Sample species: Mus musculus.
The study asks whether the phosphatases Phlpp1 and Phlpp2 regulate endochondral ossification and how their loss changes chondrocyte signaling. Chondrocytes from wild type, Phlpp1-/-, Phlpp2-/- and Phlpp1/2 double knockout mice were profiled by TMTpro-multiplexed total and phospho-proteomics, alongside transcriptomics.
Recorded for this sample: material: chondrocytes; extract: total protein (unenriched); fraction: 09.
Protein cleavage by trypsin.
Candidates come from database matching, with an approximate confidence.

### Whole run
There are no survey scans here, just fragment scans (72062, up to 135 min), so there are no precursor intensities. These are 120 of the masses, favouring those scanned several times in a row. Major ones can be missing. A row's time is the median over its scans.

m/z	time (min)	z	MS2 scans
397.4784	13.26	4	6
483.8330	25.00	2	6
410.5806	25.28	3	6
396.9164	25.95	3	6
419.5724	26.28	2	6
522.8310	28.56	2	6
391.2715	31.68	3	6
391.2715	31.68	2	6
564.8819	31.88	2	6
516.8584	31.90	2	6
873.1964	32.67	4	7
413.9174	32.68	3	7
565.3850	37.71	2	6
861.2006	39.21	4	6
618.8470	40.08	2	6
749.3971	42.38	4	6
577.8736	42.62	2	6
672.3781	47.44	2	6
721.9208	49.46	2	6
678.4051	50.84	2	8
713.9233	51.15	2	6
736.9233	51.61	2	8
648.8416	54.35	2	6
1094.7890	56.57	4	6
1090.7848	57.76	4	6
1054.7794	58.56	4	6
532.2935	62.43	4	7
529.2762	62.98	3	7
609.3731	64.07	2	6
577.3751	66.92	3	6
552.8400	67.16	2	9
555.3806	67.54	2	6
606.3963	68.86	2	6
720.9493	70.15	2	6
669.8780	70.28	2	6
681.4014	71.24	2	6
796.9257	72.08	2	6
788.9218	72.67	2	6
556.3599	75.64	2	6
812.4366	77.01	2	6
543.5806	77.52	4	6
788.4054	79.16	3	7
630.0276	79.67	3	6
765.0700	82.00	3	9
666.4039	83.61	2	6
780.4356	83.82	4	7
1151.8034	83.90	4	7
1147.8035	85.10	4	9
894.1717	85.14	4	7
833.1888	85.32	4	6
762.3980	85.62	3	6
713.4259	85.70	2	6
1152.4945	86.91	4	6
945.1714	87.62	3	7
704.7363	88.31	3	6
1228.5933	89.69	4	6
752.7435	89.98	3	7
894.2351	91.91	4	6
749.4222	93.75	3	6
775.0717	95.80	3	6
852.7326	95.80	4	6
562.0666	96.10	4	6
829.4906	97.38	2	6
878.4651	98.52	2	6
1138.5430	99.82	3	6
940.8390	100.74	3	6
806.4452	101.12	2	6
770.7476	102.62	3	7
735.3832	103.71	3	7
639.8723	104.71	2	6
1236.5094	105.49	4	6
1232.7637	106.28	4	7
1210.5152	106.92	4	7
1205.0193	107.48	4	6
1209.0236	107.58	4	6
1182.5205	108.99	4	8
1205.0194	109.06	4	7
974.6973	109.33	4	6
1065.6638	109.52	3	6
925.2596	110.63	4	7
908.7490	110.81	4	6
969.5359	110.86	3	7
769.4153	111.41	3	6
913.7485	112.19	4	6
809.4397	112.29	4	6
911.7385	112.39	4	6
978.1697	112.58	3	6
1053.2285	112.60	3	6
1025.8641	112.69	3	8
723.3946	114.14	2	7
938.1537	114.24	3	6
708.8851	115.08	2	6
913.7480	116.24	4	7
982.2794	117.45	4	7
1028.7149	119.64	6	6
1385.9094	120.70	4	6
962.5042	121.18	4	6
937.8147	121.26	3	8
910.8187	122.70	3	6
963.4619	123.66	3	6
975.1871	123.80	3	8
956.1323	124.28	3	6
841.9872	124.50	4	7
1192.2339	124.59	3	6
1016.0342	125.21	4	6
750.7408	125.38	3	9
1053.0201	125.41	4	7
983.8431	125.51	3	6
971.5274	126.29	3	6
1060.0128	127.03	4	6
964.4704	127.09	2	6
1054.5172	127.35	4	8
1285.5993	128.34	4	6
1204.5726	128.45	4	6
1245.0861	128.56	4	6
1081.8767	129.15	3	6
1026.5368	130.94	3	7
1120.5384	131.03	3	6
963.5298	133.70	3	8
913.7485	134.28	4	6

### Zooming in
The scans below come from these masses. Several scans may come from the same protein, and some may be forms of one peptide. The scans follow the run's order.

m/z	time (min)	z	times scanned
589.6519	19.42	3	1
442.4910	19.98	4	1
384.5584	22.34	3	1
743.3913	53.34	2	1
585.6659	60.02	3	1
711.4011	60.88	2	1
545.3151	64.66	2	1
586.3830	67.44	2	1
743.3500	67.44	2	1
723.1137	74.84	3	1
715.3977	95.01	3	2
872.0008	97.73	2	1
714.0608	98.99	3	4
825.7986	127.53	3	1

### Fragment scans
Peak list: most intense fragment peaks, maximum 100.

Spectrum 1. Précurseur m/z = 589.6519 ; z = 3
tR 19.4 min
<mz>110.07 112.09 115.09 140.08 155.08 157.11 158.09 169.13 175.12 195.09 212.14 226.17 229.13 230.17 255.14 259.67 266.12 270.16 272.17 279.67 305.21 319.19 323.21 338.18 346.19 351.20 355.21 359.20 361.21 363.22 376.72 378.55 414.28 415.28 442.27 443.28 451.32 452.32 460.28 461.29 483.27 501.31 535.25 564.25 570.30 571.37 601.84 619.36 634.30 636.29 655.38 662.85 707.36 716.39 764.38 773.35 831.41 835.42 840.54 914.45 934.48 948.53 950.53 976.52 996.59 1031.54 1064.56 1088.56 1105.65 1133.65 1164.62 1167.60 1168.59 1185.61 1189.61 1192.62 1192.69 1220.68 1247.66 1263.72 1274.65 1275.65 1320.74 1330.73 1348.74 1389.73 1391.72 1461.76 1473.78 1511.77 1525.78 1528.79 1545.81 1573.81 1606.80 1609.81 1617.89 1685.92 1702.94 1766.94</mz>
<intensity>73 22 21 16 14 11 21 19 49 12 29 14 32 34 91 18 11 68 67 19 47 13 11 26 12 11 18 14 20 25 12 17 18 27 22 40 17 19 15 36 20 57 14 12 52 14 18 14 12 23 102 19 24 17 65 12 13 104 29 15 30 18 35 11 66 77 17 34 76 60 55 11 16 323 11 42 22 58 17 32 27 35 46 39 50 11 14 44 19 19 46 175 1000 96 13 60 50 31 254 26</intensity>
Marked peaks:
ion	m/z
y1	175.12
y2	272.17
y5	634.30
b2^2+	259.67
b8	996.59
b9	1133.65
b10	1220.68
b11	1348.74
y1-H2O	157.11
y1-NH3	158.09
y2-NH3	255.14
y3-CH4SO	355.21
y4-CH4SO	483.27
y5-CH4SO	570.30
y6-CH4SO	707.36
y7-CH4SO	764.38
y8-CH4SO	835.42
y9-CH4SO	934.48
y10-CH4SO	1031.54
y11-CH4SO	1088.56
y12-CH4SO	1185.61
b2-NH3	501.31
b4-NH3	655.38
b5-NH3^2+	376.72
b7-H2O^2+	461.29
b10-H2O^2+	601.84
b11-H2O	1330.73
a9	1105.65
a10	1192.69
a11	1320.74
prec	1766.94
H immonium	110.07
R-NH3 immonium	112.09
tag ion	305.21
Putative IDs: {"[+304.2071]-GRPGPVAGHSQM[+15.9949]PR": "near certain"}
Source protein: Protein transport protein Sec31A (Sec31a, Q3UPL0)

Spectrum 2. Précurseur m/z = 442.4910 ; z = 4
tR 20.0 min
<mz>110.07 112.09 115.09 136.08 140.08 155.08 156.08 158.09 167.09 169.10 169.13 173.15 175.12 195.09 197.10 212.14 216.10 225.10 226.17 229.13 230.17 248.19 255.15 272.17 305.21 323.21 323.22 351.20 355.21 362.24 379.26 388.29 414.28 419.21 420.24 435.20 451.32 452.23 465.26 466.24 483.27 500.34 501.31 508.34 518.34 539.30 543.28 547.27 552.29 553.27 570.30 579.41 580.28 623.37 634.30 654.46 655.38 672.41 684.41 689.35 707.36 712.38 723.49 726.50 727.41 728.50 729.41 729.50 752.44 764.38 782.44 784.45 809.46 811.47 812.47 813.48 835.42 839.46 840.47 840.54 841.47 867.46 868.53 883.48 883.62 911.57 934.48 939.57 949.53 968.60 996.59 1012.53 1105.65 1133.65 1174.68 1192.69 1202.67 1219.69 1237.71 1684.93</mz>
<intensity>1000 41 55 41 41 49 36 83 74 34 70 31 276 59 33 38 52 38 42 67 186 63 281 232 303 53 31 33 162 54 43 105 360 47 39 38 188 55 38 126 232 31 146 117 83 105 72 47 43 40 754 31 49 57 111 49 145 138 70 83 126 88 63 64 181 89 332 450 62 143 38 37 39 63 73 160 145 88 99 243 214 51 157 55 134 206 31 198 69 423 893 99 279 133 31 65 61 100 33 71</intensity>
Same neutral mass as scan 1, at another charge. Recurring here: scan 1's b8, b9, y1, y2 and y5.
Marked peaks:
ion	m/z
y1	175.12
y2	272.17
y3	419.21
y4	547.27
y5	634.30
b1	362.24
b2	518.34
b4	672.41
b6	868.53
b7	939.57
b8	996.59
b9	1133.65
y1-NH3	158.09
y2-NH3	255.15
y3-CH4SO	355.21
y4-CH4SO	483.27
y5-CH4SO	570.30
y6-CH4SO	707.36
y7-CH4SO	764.38
y8-CH4SO	835.42
y9-CH4SO	934.48
b2-NH3	501.31
b4-NH3	655.38
b5-NH3	752.44
b10-H2O	1202.67
a6	840.54
a7	911.57
a8	968.60
a9	1105.65
internal PGPV	351.20
H immonium	110.07
R-NH3 immonium	112.09
tag ion	305.21
Putative IDs: {"[+304.2071]-GRPGPVAGHSQM[+15.9949]PR": "near certain"}
Source protein: Protein transport protein Sec31A (Sec31a, Q3UPL0)

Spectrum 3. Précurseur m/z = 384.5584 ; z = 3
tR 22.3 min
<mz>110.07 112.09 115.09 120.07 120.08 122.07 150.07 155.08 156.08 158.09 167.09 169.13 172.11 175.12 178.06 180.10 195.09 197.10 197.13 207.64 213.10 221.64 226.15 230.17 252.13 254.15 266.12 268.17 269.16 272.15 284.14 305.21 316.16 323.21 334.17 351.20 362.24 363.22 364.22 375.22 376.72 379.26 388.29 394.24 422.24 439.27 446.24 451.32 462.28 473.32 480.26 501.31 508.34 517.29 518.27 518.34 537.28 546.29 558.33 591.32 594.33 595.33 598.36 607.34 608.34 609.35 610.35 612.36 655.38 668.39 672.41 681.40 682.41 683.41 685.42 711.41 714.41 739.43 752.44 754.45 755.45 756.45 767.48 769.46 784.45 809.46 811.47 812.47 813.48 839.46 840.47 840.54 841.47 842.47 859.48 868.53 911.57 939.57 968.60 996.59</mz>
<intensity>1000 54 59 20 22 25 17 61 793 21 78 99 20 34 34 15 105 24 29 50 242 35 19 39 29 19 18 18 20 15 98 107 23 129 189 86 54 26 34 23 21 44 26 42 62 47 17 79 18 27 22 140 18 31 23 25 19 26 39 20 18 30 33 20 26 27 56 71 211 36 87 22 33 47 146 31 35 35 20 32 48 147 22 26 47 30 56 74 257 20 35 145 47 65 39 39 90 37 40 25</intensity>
Compared with scan 2, this peptide measures about 615.28 Da lighter. The peaks in common include scan 2's b1, b2, b4, b6, b7 and b8.
Marked peaks:
ion	m/z
y1	156.08
y2	213.10
y3	284.14
y5	480.26
y6	537.28
b1	362.24
b2	518.34
b4	672.41
b5	769.46
b6	868.53
b7	939.57
b8	996.59
y2-H2O	195.09
y3-H2O	266.12
b2-NH3	501.31
b3-NH3	598.36
b4-NH3	655.38
b5-NH3	752.44
b5-NH3^2+	376.72
a6	840.54
a7	911.57
a8	968.60
internal PG	155.08
internal PV-CO	169.13
internal PV	197.13
internal PGP	252.13
internal GPV	254.15
internal PVA	268.17
internal PGPV	351.20
internal PGPVA	422.24
H immonium	110.07
R-NH3 immonium	112.09
tag ion	305.21
Putative IDs: {"[+304.2071]-GRPGPVAGH": "near certain"}
Source protein: Protein transport protein Sec31A (Sec31a, Q3UPL0)

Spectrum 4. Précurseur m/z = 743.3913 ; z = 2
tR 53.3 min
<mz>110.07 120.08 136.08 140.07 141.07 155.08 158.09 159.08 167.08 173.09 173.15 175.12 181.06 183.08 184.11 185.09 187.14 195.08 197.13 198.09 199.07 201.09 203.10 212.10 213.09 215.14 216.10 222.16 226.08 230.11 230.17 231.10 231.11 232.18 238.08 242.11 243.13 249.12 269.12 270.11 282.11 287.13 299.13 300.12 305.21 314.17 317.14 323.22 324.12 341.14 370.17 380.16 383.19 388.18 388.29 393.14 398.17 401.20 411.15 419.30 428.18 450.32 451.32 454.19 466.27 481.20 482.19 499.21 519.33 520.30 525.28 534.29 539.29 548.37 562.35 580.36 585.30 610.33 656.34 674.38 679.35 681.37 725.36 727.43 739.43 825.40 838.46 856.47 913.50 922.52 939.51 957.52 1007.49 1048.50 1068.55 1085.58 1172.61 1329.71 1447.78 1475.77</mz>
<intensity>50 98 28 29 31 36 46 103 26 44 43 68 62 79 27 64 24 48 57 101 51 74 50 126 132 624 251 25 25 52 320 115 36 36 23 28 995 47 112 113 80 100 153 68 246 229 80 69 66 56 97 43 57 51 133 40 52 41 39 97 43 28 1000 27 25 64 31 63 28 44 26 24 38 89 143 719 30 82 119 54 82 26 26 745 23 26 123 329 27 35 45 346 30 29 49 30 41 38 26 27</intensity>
Marked peaks:
ion	m/z
y1	451.32
y2	580.36
y3	727.43
y4	856.47
y5	957.52
y6	1085.58
y7	1172.61
b2	243.13
b3	314.17
b4	401.20
y2-H2O	562.35
y4-H2O	838.46
y5-H2O	939.51
y6-NH3	1068.55
y6-H2O^2+	534.29
b4-H2O	383.19
a2	215.14
internal AS-H2O	141.07
internal AS	159.08
internal EA-CO	173.09
internal EA-H2O	183.08
internal SQ-H2O	198.09
internal EA	201.09
internal TE-CO	203.10
internal QT-H2O	212.10
internal TE-H2O	213.09
internal SQ	216.10
internal QT	230.11
internal TE	231.10
internal ASQ-H2O	269.12
internal ASQ	287.13
internal SQT-H2O	299.13
internal SQT	317.14
internal ASQT	388.18
F immonium	120.08
tag ion	305.21
Putative IDs: {"IEASQTEFEK[+304.2071]": "near certain"}
Source protein: Protein transport protein Sec31A (Sec31a, Q3UPL0)

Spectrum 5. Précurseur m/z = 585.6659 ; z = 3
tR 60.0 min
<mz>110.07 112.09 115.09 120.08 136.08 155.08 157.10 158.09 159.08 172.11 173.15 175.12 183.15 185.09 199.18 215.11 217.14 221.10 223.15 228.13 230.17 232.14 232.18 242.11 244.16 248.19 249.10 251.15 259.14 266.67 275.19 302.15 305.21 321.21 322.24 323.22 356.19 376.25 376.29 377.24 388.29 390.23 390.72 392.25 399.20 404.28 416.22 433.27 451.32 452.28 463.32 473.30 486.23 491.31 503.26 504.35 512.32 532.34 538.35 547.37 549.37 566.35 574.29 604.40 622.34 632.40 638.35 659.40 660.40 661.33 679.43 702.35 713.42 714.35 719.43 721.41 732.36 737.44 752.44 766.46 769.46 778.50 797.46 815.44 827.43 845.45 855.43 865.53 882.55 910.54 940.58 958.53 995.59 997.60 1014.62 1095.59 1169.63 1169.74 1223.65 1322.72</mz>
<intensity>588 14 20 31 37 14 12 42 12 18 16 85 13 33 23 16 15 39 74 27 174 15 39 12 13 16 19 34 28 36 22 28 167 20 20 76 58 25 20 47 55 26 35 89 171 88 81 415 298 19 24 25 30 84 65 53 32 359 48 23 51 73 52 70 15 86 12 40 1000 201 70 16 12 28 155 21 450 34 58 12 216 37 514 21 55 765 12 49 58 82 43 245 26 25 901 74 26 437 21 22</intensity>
Marked peaks:
ion	m/z
y1	175.12
y2	232.14
y4	416.22
y5	503.26
y6	574.29
y7	661.33
y8	732.36
y9	845.45
y10	958.53
y11	1095.59
y12	1223.65
y13	1322.72
b1	433.27
b2	532.34
b3	660.40
b4	797.46
b5	910.54
b6^2+	512.32
y1-NH3	158.09
y2-NH3	215.11
y3-NH3	302.15
y4-NH3	399.20
y5-NH3	486.23
y8-H2O	714.35
y9-H2O	827.43
b4-H2O^2+	390.23
b4-NH3^2+	390.72
a2	504.35
a3	632.40
a4	769.46
a5	882.55
internal SP-CO	157.10
internal AS	159.08
internal SP	185.09
internal HI-CO	223.15
internal VQ	228.13
internal PSG	242.11
internal HI	251.15
H immonium	110.07
R-NH3 immonium	112.09
tag ion	305.21
Putative IDs: {"[+304.2071]-QVQHILASASPSGR": "near certain"}
Source protein: Protein transport protein Sec31A (Sec31a, Q3UPL0)

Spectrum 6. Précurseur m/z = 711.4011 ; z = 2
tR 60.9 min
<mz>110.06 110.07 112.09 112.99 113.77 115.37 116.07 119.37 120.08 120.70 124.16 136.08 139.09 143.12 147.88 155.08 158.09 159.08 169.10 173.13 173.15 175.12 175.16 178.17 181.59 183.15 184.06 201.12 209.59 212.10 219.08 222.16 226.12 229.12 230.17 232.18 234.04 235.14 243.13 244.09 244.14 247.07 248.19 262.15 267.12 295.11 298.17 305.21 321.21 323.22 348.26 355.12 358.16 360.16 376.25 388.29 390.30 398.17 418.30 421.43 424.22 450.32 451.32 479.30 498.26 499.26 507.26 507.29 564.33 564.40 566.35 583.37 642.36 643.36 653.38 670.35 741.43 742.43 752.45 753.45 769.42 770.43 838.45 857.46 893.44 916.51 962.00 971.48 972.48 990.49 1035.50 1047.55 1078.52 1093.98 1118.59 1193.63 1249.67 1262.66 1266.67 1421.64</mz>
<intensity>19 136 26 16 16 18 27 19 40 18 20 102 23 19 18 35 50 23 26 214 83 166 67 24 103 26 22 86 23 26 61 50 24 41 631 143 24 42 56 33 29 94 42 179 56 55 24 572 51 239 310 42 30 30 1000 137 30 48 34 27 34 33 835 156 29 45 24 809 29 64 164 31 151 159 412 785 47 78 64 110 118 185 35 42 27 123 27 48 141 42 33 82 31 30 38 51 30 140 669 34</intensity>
Marked peaks:
ion	m/z
y1	451.32
y2	566.35
y3	653.38
y4	752.45
b1	376.25
b2	507.29
b3	670.35
b4	769.42
b6	971.48
b5-H2O	838.45
a1	348.26
a2	479.30
a3	642.36
a4	741.43
internal MY-CO	267.12
internal MY	295.11
Y immonium	136.08
tag ion	305.21
Putative IDs: {"[+304.2071]-AMYVSDK[+304.2071]": "near certain"}
Source protein: Mitochondrial 10-formyltetrahydrofolate dehydrogenase (Aldh1l2, Q8K009)

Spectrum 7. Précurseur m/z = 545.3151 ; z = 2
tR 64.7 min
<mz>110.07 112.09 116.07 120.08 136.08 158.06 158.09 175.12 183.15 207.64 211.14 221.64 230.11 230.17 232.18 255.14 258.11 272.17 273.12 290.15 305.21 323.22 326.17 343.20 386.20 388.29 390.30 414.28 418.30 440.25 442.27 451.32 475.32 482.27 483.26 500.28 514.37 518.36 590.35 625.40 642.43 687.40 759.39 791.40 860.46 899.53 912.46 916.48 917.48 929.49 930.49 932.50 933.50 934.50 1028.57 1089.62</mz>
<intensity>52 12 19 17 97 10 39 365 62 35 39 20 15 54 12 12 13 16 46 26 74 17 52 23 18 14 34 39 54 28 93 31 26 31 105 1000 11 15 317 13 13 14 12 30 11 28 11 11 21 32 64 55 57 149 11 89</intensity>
Marked peaks:
ion	m/z
y1	175.12
y2	290.15
y4	500.28
b1	418.30
b2	475.32
b3	590.35
b4	687.40
y1-NH3	158.09
y2-NH3	273.12
y3-NH3	386.20
y4-H2O	482.27
y4-NH3	483.26
a1	390.30
prec	1089.62
internal PL-CO	183.15
internal PL	211.14
internal DPL	326.17
R-NH3 immonium	112.09
tag ion	305.21
Putative IDs: {"[+304.2071]-IGDPLDR": "near certain"}
Source protein: Mitochondrial 10-formyltetrahydrofolate dehydrogenase (Aldh1l2, Q8K009)

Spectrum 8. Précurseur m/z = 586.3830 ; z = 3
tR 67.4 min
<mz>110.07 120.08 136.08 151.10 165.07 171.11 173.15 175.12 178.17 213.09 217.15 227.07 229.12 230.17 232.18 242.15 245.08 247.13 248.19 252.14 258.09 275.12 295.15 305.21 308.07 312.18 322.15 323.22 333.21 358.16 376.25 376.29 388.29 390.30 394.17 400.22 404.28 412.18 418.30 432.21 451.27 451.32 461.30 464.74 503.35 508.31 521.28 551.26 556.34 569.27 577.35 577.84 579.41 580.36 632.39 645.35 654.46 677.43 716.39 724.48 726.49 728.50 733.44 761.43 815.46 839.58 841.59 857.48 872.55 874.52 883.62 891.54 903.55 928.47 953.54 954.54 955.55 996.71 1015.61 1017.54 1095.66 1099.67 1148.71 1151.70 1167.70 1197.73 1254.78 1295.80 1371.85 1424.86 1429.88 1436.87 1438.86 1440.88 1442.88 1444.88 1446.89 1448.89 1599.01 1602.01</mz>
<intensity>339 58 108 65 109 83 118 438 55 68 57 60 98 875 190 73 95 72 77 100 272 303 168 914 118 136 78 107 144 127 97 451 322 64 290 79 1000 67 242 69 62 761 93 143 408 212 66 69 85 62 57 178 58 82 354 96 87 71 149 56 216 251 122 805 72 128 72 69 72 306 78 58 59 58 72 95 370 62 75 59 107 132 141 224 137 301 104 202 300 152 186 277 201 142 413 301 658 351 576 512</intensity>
Marked peaks:
ion	m/z
y1	451.32
y2	883.62
y3	996.71
y5	1254.78
y6^2+	677.43
b1	404.28
b2	503.35
b3	632.39
b4	761.43
b5	874.52
a1	376.29
a4	733.44
internal VEE	358.16
tag ion	305.21
Putative IDs: {"[+304.2071]-VVEEIK[+304.2071]K[+304.2071]": "very likely", "[+304.2071]-VVEELK[+304.2071]K[+304.2071]": "long shot"}
Source protein: Mitochondrial 10-formyltetrahydrofolate dehydrogenase (Aldh1l2, Q8K009) (or a close relative)

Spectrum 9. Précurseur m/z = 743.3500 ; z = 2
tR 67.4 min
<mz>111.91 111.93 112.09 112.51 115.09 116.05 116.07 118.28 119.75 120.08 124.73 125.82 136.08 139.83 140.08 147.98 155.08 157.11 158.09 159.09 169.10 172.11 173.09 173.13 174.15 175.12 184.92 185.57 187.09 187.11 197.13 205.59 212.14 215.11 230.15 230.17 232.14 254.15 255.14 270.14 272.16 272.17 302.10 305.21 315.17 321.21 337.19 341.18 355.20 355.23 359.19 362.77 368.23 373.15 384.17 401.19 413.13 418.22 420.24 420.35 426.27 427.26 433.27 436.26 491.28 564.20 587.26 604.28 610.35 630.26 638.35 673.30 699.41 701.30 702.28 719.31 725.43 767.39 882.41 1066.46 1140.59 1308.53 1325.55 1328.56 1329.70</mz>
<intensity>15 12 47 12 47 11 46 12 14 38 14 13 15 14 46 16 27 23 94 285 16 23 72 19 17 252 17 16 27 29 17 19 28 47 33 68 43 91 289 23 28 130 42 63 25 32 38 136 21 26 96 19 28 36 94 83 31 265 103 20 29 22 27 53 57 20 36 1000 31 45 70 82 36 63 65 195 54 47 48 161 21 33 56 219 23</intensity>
Marked peaks:
ion	m/z
y1	175.12
y2	232.14
y3	418.22
y5	604.28
y6	719.31
y9	1066.46
b1	420.24
b2	491.28
b3	638.35
b4	767.39
b5	882.41
y1-H2O	157.11
y1-NH3	158.09
y2-NH3	215.11
y3-NH3	401.19
y5-NH3	587.26
y6-H2O	701.30
y6-NH3	702.28
a3	610.35
internal EN[+0.9840]G	302.10
internal GEW	373.15
R-NH3 immonium	112.09
F immonium	120.08
W immonium	159.09
tag ion	305.21
Putative IDs: {"[+304.2071]-DAFEN[+0.9840]GEWGR": "near certain"}
Source protein: Mitochondrial 10-formyltetrahydrofolate dehydrogenase (Aldh1l2, Q8K009)

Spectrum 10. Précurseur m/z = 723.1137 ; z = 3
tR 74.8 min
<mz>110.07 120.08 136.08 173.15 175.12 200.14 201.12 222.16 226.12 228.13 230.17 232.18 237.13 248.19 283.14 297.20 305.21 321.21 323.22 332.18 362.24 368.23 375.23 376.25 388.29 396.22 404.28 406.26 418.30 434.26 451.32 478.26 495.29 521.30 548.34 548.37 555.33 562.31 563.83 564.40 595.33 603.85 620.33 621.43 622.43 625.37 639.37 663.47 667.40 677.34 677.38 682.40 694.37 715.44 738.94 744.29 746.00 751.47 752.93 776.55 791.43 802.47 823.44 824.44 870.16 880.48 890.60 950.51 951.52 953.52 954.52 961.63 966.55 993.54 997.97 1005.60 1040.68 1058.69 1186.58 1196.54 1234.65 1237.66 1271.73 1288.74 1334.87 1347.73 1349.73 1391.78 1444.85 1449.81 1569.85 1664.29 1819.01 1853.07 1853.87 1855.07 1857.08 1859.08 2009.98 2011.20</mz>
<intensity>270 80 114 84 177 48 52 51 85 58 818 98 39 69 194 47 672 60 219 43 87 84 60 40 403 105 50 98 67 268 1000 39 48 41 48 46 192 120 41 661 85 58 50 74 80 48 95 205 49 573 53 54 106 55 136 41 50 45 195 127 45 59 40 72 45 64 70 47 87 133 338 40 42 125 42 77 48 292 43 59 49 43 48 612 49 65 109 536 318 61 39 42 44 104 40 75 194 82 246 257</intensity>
Marked peaks:
ion	m/z
y1	451.32
y2	564.40
y3	663.47
y4	776.55
y5	890.60
y6	961.63
y7	1058.69
y8^2+	746.00
b1	434.26
b2	562.31
b3	677.34
b4^2+	555.33
b5^2+	603.85
b6^2+	639.37
b7	1391.78
b8^2+	752.93
b9^2+	802.47
a1	406.26
internal PAN	283.14
internal PANL	396.22
internal PANLV	495.29
internal K[+304.2071]PAN	715.44
tag ion	305.21
Putative IDs: {"[+304.2071]-EQDK[+304.2071]PANLVLK[+304.2071]": "near certain"}
Source protein: Peptidyl-prolyl cis-trans isomerase-like 4 (Ppil4, Q9CXG3)

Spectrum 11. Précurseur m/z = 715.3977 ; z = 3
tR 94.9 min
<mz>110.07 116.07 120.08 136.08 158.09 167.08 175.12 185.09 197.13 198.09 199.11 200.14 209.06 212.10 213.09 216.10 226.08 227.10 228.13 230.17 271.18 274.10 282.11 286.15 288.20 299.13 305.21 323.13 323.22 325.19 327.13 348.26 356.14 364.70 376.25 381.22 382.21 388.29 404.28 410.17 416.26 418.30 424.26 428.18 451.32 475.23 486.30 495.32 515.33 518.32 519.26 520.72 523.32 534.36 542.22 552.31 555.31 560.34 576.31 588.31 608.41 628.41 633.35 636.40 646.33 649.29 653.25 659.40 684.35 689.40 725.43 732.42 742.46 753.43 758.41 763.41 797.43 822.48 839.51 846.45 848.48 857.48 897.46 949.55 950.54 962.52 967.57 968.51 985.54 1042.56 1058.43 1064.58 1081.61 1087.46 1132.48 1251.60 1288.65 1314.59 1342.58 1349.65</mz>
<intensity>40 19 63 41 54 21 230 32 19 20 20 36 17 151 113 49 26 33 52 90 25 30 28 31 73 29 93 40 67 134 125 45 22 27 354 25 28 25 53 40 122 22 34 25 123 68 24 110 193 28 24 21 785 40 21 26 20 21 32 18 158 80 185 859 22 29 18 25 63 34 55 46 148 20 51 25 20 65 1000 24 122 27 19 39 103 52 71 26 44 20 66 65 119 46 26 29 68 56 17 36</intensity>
Marked peaks:
ion	m/z
y1	175.12
y2	288.20
y3	416.26
y4	515.33
y5	628.41
y6	742.46
y7	839.51
y8	967.57
y9	1081.61
b1	376.25
b2	523.32
b3	636.40
b5	848.48
b6	962.52
y1-NH3	158.09
y2-NH3	271.18
y6-NH3	725.43
y7-NH3	822.48
y8-NH3	950.54
y9-NH3	1064.58
b9-NH3	1288.65
a1	348.26
a2	495.32
a3	608.41
internal PD-CO	185.09
internal NT-H2O	198.09
internal NI-CO	200.14
internal PN	212.10
internal PD	213.09
internal NT	216.10
internal NI	228.13
internal PNI	325.19
internal PDN	327.13
internal PNIV	424.26
internal PDNT	428.18
internal PDNTN	542.22
internal PNIVQ	552.31
F immonium	120.08
tag ion	305.21
Putative IDs: {"[+304.2071]-AFLPDNTNQPNIVQLR": "near certain"}
Source protein: Protein transport protein Sec31A (Sec31a, Q3UPL0)

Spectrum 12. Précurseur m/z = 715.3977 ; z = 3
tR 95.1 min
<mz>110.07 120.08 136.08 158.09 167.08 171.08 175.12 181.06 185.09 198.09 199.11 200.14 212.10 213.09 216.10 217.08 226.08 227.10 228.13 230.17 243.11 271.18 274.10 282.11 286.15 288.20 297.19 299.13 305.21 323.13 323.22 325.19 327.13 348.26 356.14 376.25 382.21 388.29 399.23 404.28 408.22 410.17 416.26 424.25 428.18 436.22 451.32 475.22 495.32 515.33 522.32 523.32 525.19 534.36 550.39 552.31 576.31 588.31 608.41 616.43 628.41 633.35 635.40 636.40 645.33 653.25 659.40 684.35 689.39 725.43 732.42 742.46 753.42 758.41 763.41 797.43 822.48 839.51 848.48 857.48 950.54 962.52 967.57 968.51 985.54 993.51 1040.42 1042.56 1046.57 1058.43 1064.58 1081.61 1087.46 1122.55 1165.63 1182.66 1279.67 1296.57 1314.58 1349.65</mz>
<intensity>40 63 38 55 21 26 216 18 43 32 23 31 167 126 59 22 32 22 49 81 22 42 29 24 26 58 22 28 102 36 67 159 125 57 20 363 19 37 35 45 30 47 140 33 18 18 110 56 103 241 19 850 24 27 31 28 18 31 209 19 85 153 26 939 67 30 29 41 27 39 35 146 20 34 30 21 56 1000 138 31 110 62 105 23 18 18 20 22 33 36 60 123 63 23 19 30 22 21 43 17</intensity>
Same precursor as scan 11 and at about the same time. Shared peaks include that scan's y2, y3, y4, y5, y6, y7, y8 and y9.
Marked peaks:
ion	m/z
y1	175.12
y2	288.20
y3	416.26
y4	515.33
y5	628.41
y6	742.46
y7	839.51
y8	967.57
y9	1081.61
y10	1182.66
b1	376.25
b2	523.32
b3	636.40
b5	848.48
b6	962.52
y1-NH3	158.09
y2-NH3	271.18
y3-NH3	399.23
y6-NH3	725.43
y7-NH3	822.48
y8-NH3	950.54
y9-NH3	1064.58
y10-NH3	1165.63
y11-NH3	1279.67
a1	348.26
a2	495.32
a3	608.41
internal PD-CO	185.09
internal NT-H2O	198.09
internal NI-CO	200.14
internal PN	212.10
internal PD	213.09
internal NT	216.10
internal NI	228.13
internal NQ	243.11
internal PNI	325.19
internal PDN	327.13
internal PNIV	424.25
internal PDNT	428.18
internal PNIVQ	552.31
F immonium	120.08
tag ion	305.21
Putative IDs: {"[+304.2071]-AFLPDNTNQPNIVQLR": "near certain"}
Source protein: Protein transport protein Sec31A (Sec31a, Q3UPL0)

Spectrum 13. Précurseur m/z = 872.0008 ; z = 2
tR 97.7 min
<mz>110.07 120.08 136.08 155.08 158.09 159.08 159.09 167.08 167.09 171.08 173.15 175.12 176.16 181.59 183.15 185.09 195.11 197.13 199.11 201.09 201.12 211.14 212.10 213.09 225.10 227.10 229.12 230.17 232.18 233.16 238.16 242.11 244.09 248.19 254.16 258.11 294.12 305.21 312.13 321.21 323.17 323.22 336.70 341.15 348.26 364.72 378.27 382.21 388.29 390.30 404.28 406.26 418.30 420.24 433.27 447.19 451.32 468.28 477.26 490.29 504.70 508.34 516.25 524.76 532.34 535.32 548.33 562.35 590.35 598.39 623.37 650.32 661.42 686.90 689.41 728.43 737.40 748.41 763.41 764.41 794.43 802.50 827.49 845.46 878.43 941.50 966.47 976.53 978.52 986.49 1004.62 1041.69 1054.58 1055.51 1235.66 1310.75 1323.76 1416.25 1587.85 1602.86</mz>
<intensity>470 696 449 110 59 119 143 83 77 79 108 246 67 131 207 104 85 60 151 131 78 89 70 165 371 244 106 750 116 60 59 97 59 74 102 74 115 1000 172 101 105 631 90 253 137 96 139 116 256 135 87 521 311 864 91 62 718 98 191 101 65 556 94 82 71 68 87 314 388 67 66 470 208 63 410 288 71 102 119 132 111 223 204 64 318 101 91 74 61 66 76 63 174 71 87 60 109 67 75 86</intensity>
Marked peaks:
ion	m/z
y1	451.32
y2	508.34
y3	623.37
y5	794.43
y6	941.50
y7	1054.58
y10	1323.76
b1	420.24
b2	477.26
b3	590.35
b4	689.41
b5	802.50
b9	1235.66
a3	562.35
a4	661.42
F immonium	120.08
tag ion	305.21
Putative IDs: {"[+304.2071]-N[+0.9840]GLVLFGNDGK[+304.2071]": "near certain"}
Source protein: Mitochondrial 10-formyltetrahydrofolate dehydrogenase (Aldh1l2, Q8K009)

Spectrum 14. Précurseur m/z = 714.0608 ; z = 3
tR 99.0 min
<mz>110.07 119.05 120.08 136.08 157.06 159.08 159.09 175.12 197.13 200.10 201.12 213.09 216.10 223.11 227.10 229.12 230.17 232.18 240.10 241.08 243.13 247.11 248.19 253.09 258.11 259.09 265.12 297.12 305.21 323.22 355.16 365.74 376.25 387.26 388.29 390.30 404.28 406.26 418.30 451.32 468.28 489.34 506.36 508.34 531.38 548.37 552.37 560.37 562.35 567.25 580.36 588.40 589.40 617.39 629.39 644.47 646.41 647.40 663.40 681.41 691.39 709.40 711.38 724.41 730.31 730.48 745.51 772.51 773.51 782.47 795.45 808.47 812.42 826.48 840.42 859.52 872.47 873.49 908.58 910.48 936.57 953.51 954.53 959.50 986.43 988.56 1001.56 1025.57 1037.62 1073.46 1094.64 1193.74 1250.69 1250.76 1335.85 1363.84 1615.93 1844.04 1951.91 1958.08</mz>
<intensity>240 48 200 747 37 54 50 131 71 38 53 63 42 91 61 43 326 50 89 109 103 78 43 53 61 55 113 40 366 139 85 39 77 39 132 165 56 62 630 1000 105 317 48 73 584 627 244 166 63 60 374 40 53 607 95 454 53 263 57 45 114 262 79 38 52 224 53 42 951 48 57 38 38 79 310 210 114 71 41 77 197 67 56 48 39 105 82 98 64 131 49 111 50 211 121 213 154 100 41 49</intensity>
Marked peaks:
ion	m/z
y1	451.32
y2	580.36
y3	709.40
y4	872.47
y5	959.50
b1	418.30
b2	531.38
b3	644.47
b4	773.51
b5	936.57
b6	1037.62
b7	1094.64
y2-H2O	562.35
y3-H2O	691.39
b9-H2O	1250.69
a1	390.30
a4	745.51
a5	908.58
Y immonium	136.08
tag ion	305.21
Putative IDs: {"[+304.2071]-LLLEYTGSSYEEK[+304.2071]": "near certain"}
Source protein: Glutathione S-transferase Mu 4 (Gstm4, Q8R5I6)
Probably co-isolated: [+304.2071]-IAQLEEQLDNETK[+304.2071], 3+, precursor 713.73. Ions: b2 489.34, y2 552.37, b3 617.39, y3 681.41, b4 730.48, y4 795.45, b5 859.52, y5 910.48, b6 988.56

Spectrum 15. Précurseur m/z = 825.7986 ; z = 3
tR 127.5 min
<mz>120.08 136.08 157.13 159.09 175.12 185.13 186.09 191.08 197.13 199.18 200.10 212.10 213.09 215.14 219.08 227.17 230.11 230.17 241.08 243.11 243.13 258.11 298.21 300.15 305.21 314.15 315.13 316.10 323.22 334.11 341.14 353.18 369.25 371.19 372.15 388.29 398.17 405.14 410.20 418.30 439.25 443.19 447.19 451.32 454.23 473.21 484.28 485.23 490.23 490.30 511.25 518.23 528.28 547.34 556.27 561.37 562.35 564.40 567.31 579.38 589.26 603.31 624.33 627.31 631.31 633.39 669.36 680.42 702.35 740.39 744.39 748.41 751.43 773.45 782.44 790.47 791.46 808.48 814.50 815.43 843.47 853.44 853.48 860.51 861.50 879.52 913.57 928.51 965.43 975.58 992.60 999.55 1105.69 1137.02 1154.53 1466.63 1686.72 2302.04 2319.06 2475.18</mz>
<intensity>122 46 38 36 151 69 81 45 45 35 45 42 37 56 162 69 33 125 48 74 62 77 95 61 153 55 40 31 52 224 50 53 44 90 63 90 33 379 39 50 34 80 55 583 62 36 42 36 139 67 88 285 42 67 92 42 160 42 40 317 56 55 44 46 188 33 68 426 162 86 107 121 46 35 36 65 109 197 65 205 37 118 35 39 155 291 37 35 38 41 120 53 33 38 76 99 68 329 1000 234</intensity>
Marked peaks:
ion	m/z
y1	451.32
y2	579.38
y3	680.42
y4	808.48
y5	879.52
y6	992.60
y7	1105.69
b2	219.08
b3	334.11
b4	405.14
b5	518.23
b6	631.31
b7	744.39
b8	815.43
b9	928.51
b10	999.55
y2-H2O	561.37
y2-NH3	562.35
y4-H2O	790.47
y4-NH3	791.46
y6-NH3	975.58
b3-H2O	316.10
b4-CH4SO	341.14
b5-CH4SO	454.23
b6-CH4SO	567.31
b8-CH4SO	751.43
a2	191.08
a5	490.23
a6	603.31
internal AI-CO	157.13
internal AI	185.13
internal GQ	186.09
internal II-CO	199.18
internal AQ	200.10
internal QT-H2O	212.10
internal EL-CO	215.14
internal II	227.17
internal QT	230.11
internal GGQ	243.11
internal EL	243.13
internal QE	258.11
internal AII	298.21
internal DAI	300.15
internal AGGQ	314.15
internal GQE	315.13
internal QEL-H2O	353.18
internal LAIA	369.25
internal QEL	371.19
internal GGQE	372.15
internal QELL	484.28
tag ion	305.21
Putative IDs: {"M[+15.9949]ADAIILAIAGGQELLAQTQK[+304.2071]": "near certain"}
Source protein: Protein transport protein Sec31A (Sec31a, Q3UPL0)

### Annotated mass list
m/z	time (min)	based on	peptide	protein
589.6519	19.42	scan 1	[+304.2071]-GRPGPVAGHSQM[+15.9949]PR	Sec31a
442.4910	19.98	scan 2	[+304.2071]-GRPGPVAGHSQM[+15.9949]PR	Sec31a
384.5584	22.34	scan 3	[+304.2071]-GRPGPVAGH	Sec31a
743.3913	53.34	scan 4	IEASQTEFEK[+304.2071]	Sec31a
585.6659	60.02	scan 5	[+304.2071]-QVQHILASASPSGR	Sec31a
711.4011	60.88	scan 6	[+304.2071]-AMYVSDK[+304.2071]	Aldh1l2
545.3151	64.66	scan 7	[+304.2071]-IGDPLDR	Aldh1l2
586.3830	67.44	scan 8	[+304.2071]-VVEEIK[+304.2071]K[+304.2071]	Aldh1l2 (or a close relative)
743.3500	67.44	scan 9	[+304.2071]-DAFEN[+0.9840]GEWGR	Aldh1l2
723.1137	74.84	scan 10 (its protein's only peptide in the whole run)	[+304.2071]-EQDK[+304.2071]PANLVLK[+304.2071]	Ppil4 (rests on one peptide)
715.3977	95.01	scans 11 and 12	[+304.2071]-AFLPDNTNQPNIVQLR	Sec31a
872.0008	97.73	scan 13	[+304.2071]-N[+0.9840]GLVLFGNDGK[+304.2071]	Aldh1l2
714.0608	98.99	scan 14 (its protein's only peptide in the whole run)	[+304.2071]-LLLEYTGSSYEEK[+304.2071]	Gstm4 (rests on one peptide)
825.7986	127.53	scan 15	M[+15.9949]ADAIILAIAGGQELLAQTQK[+304.2071]	Sec31a

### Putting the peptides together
- Scans 1, 2, 3, 4, 5, 11, 12 and 15: 6 peptides of Protein transport protein Sec31A (Sec31a, Q3UPL0). These scans cover residues 179-192, 461-470, 594-614, 767-782 and 811-824 of its 1230 residues.
- Scans 6, 7, 8, 9 and 13: 5 peptides of Mitochondrial 10-formyltetrahydrofolate dehydrogenase (Aldh1l2, Q8K009). These scans cover residues 296-306, 491-500, 748-754, 757-763 and 867-873 of its 923 residues. 1 of the peptides could also come from a close relative.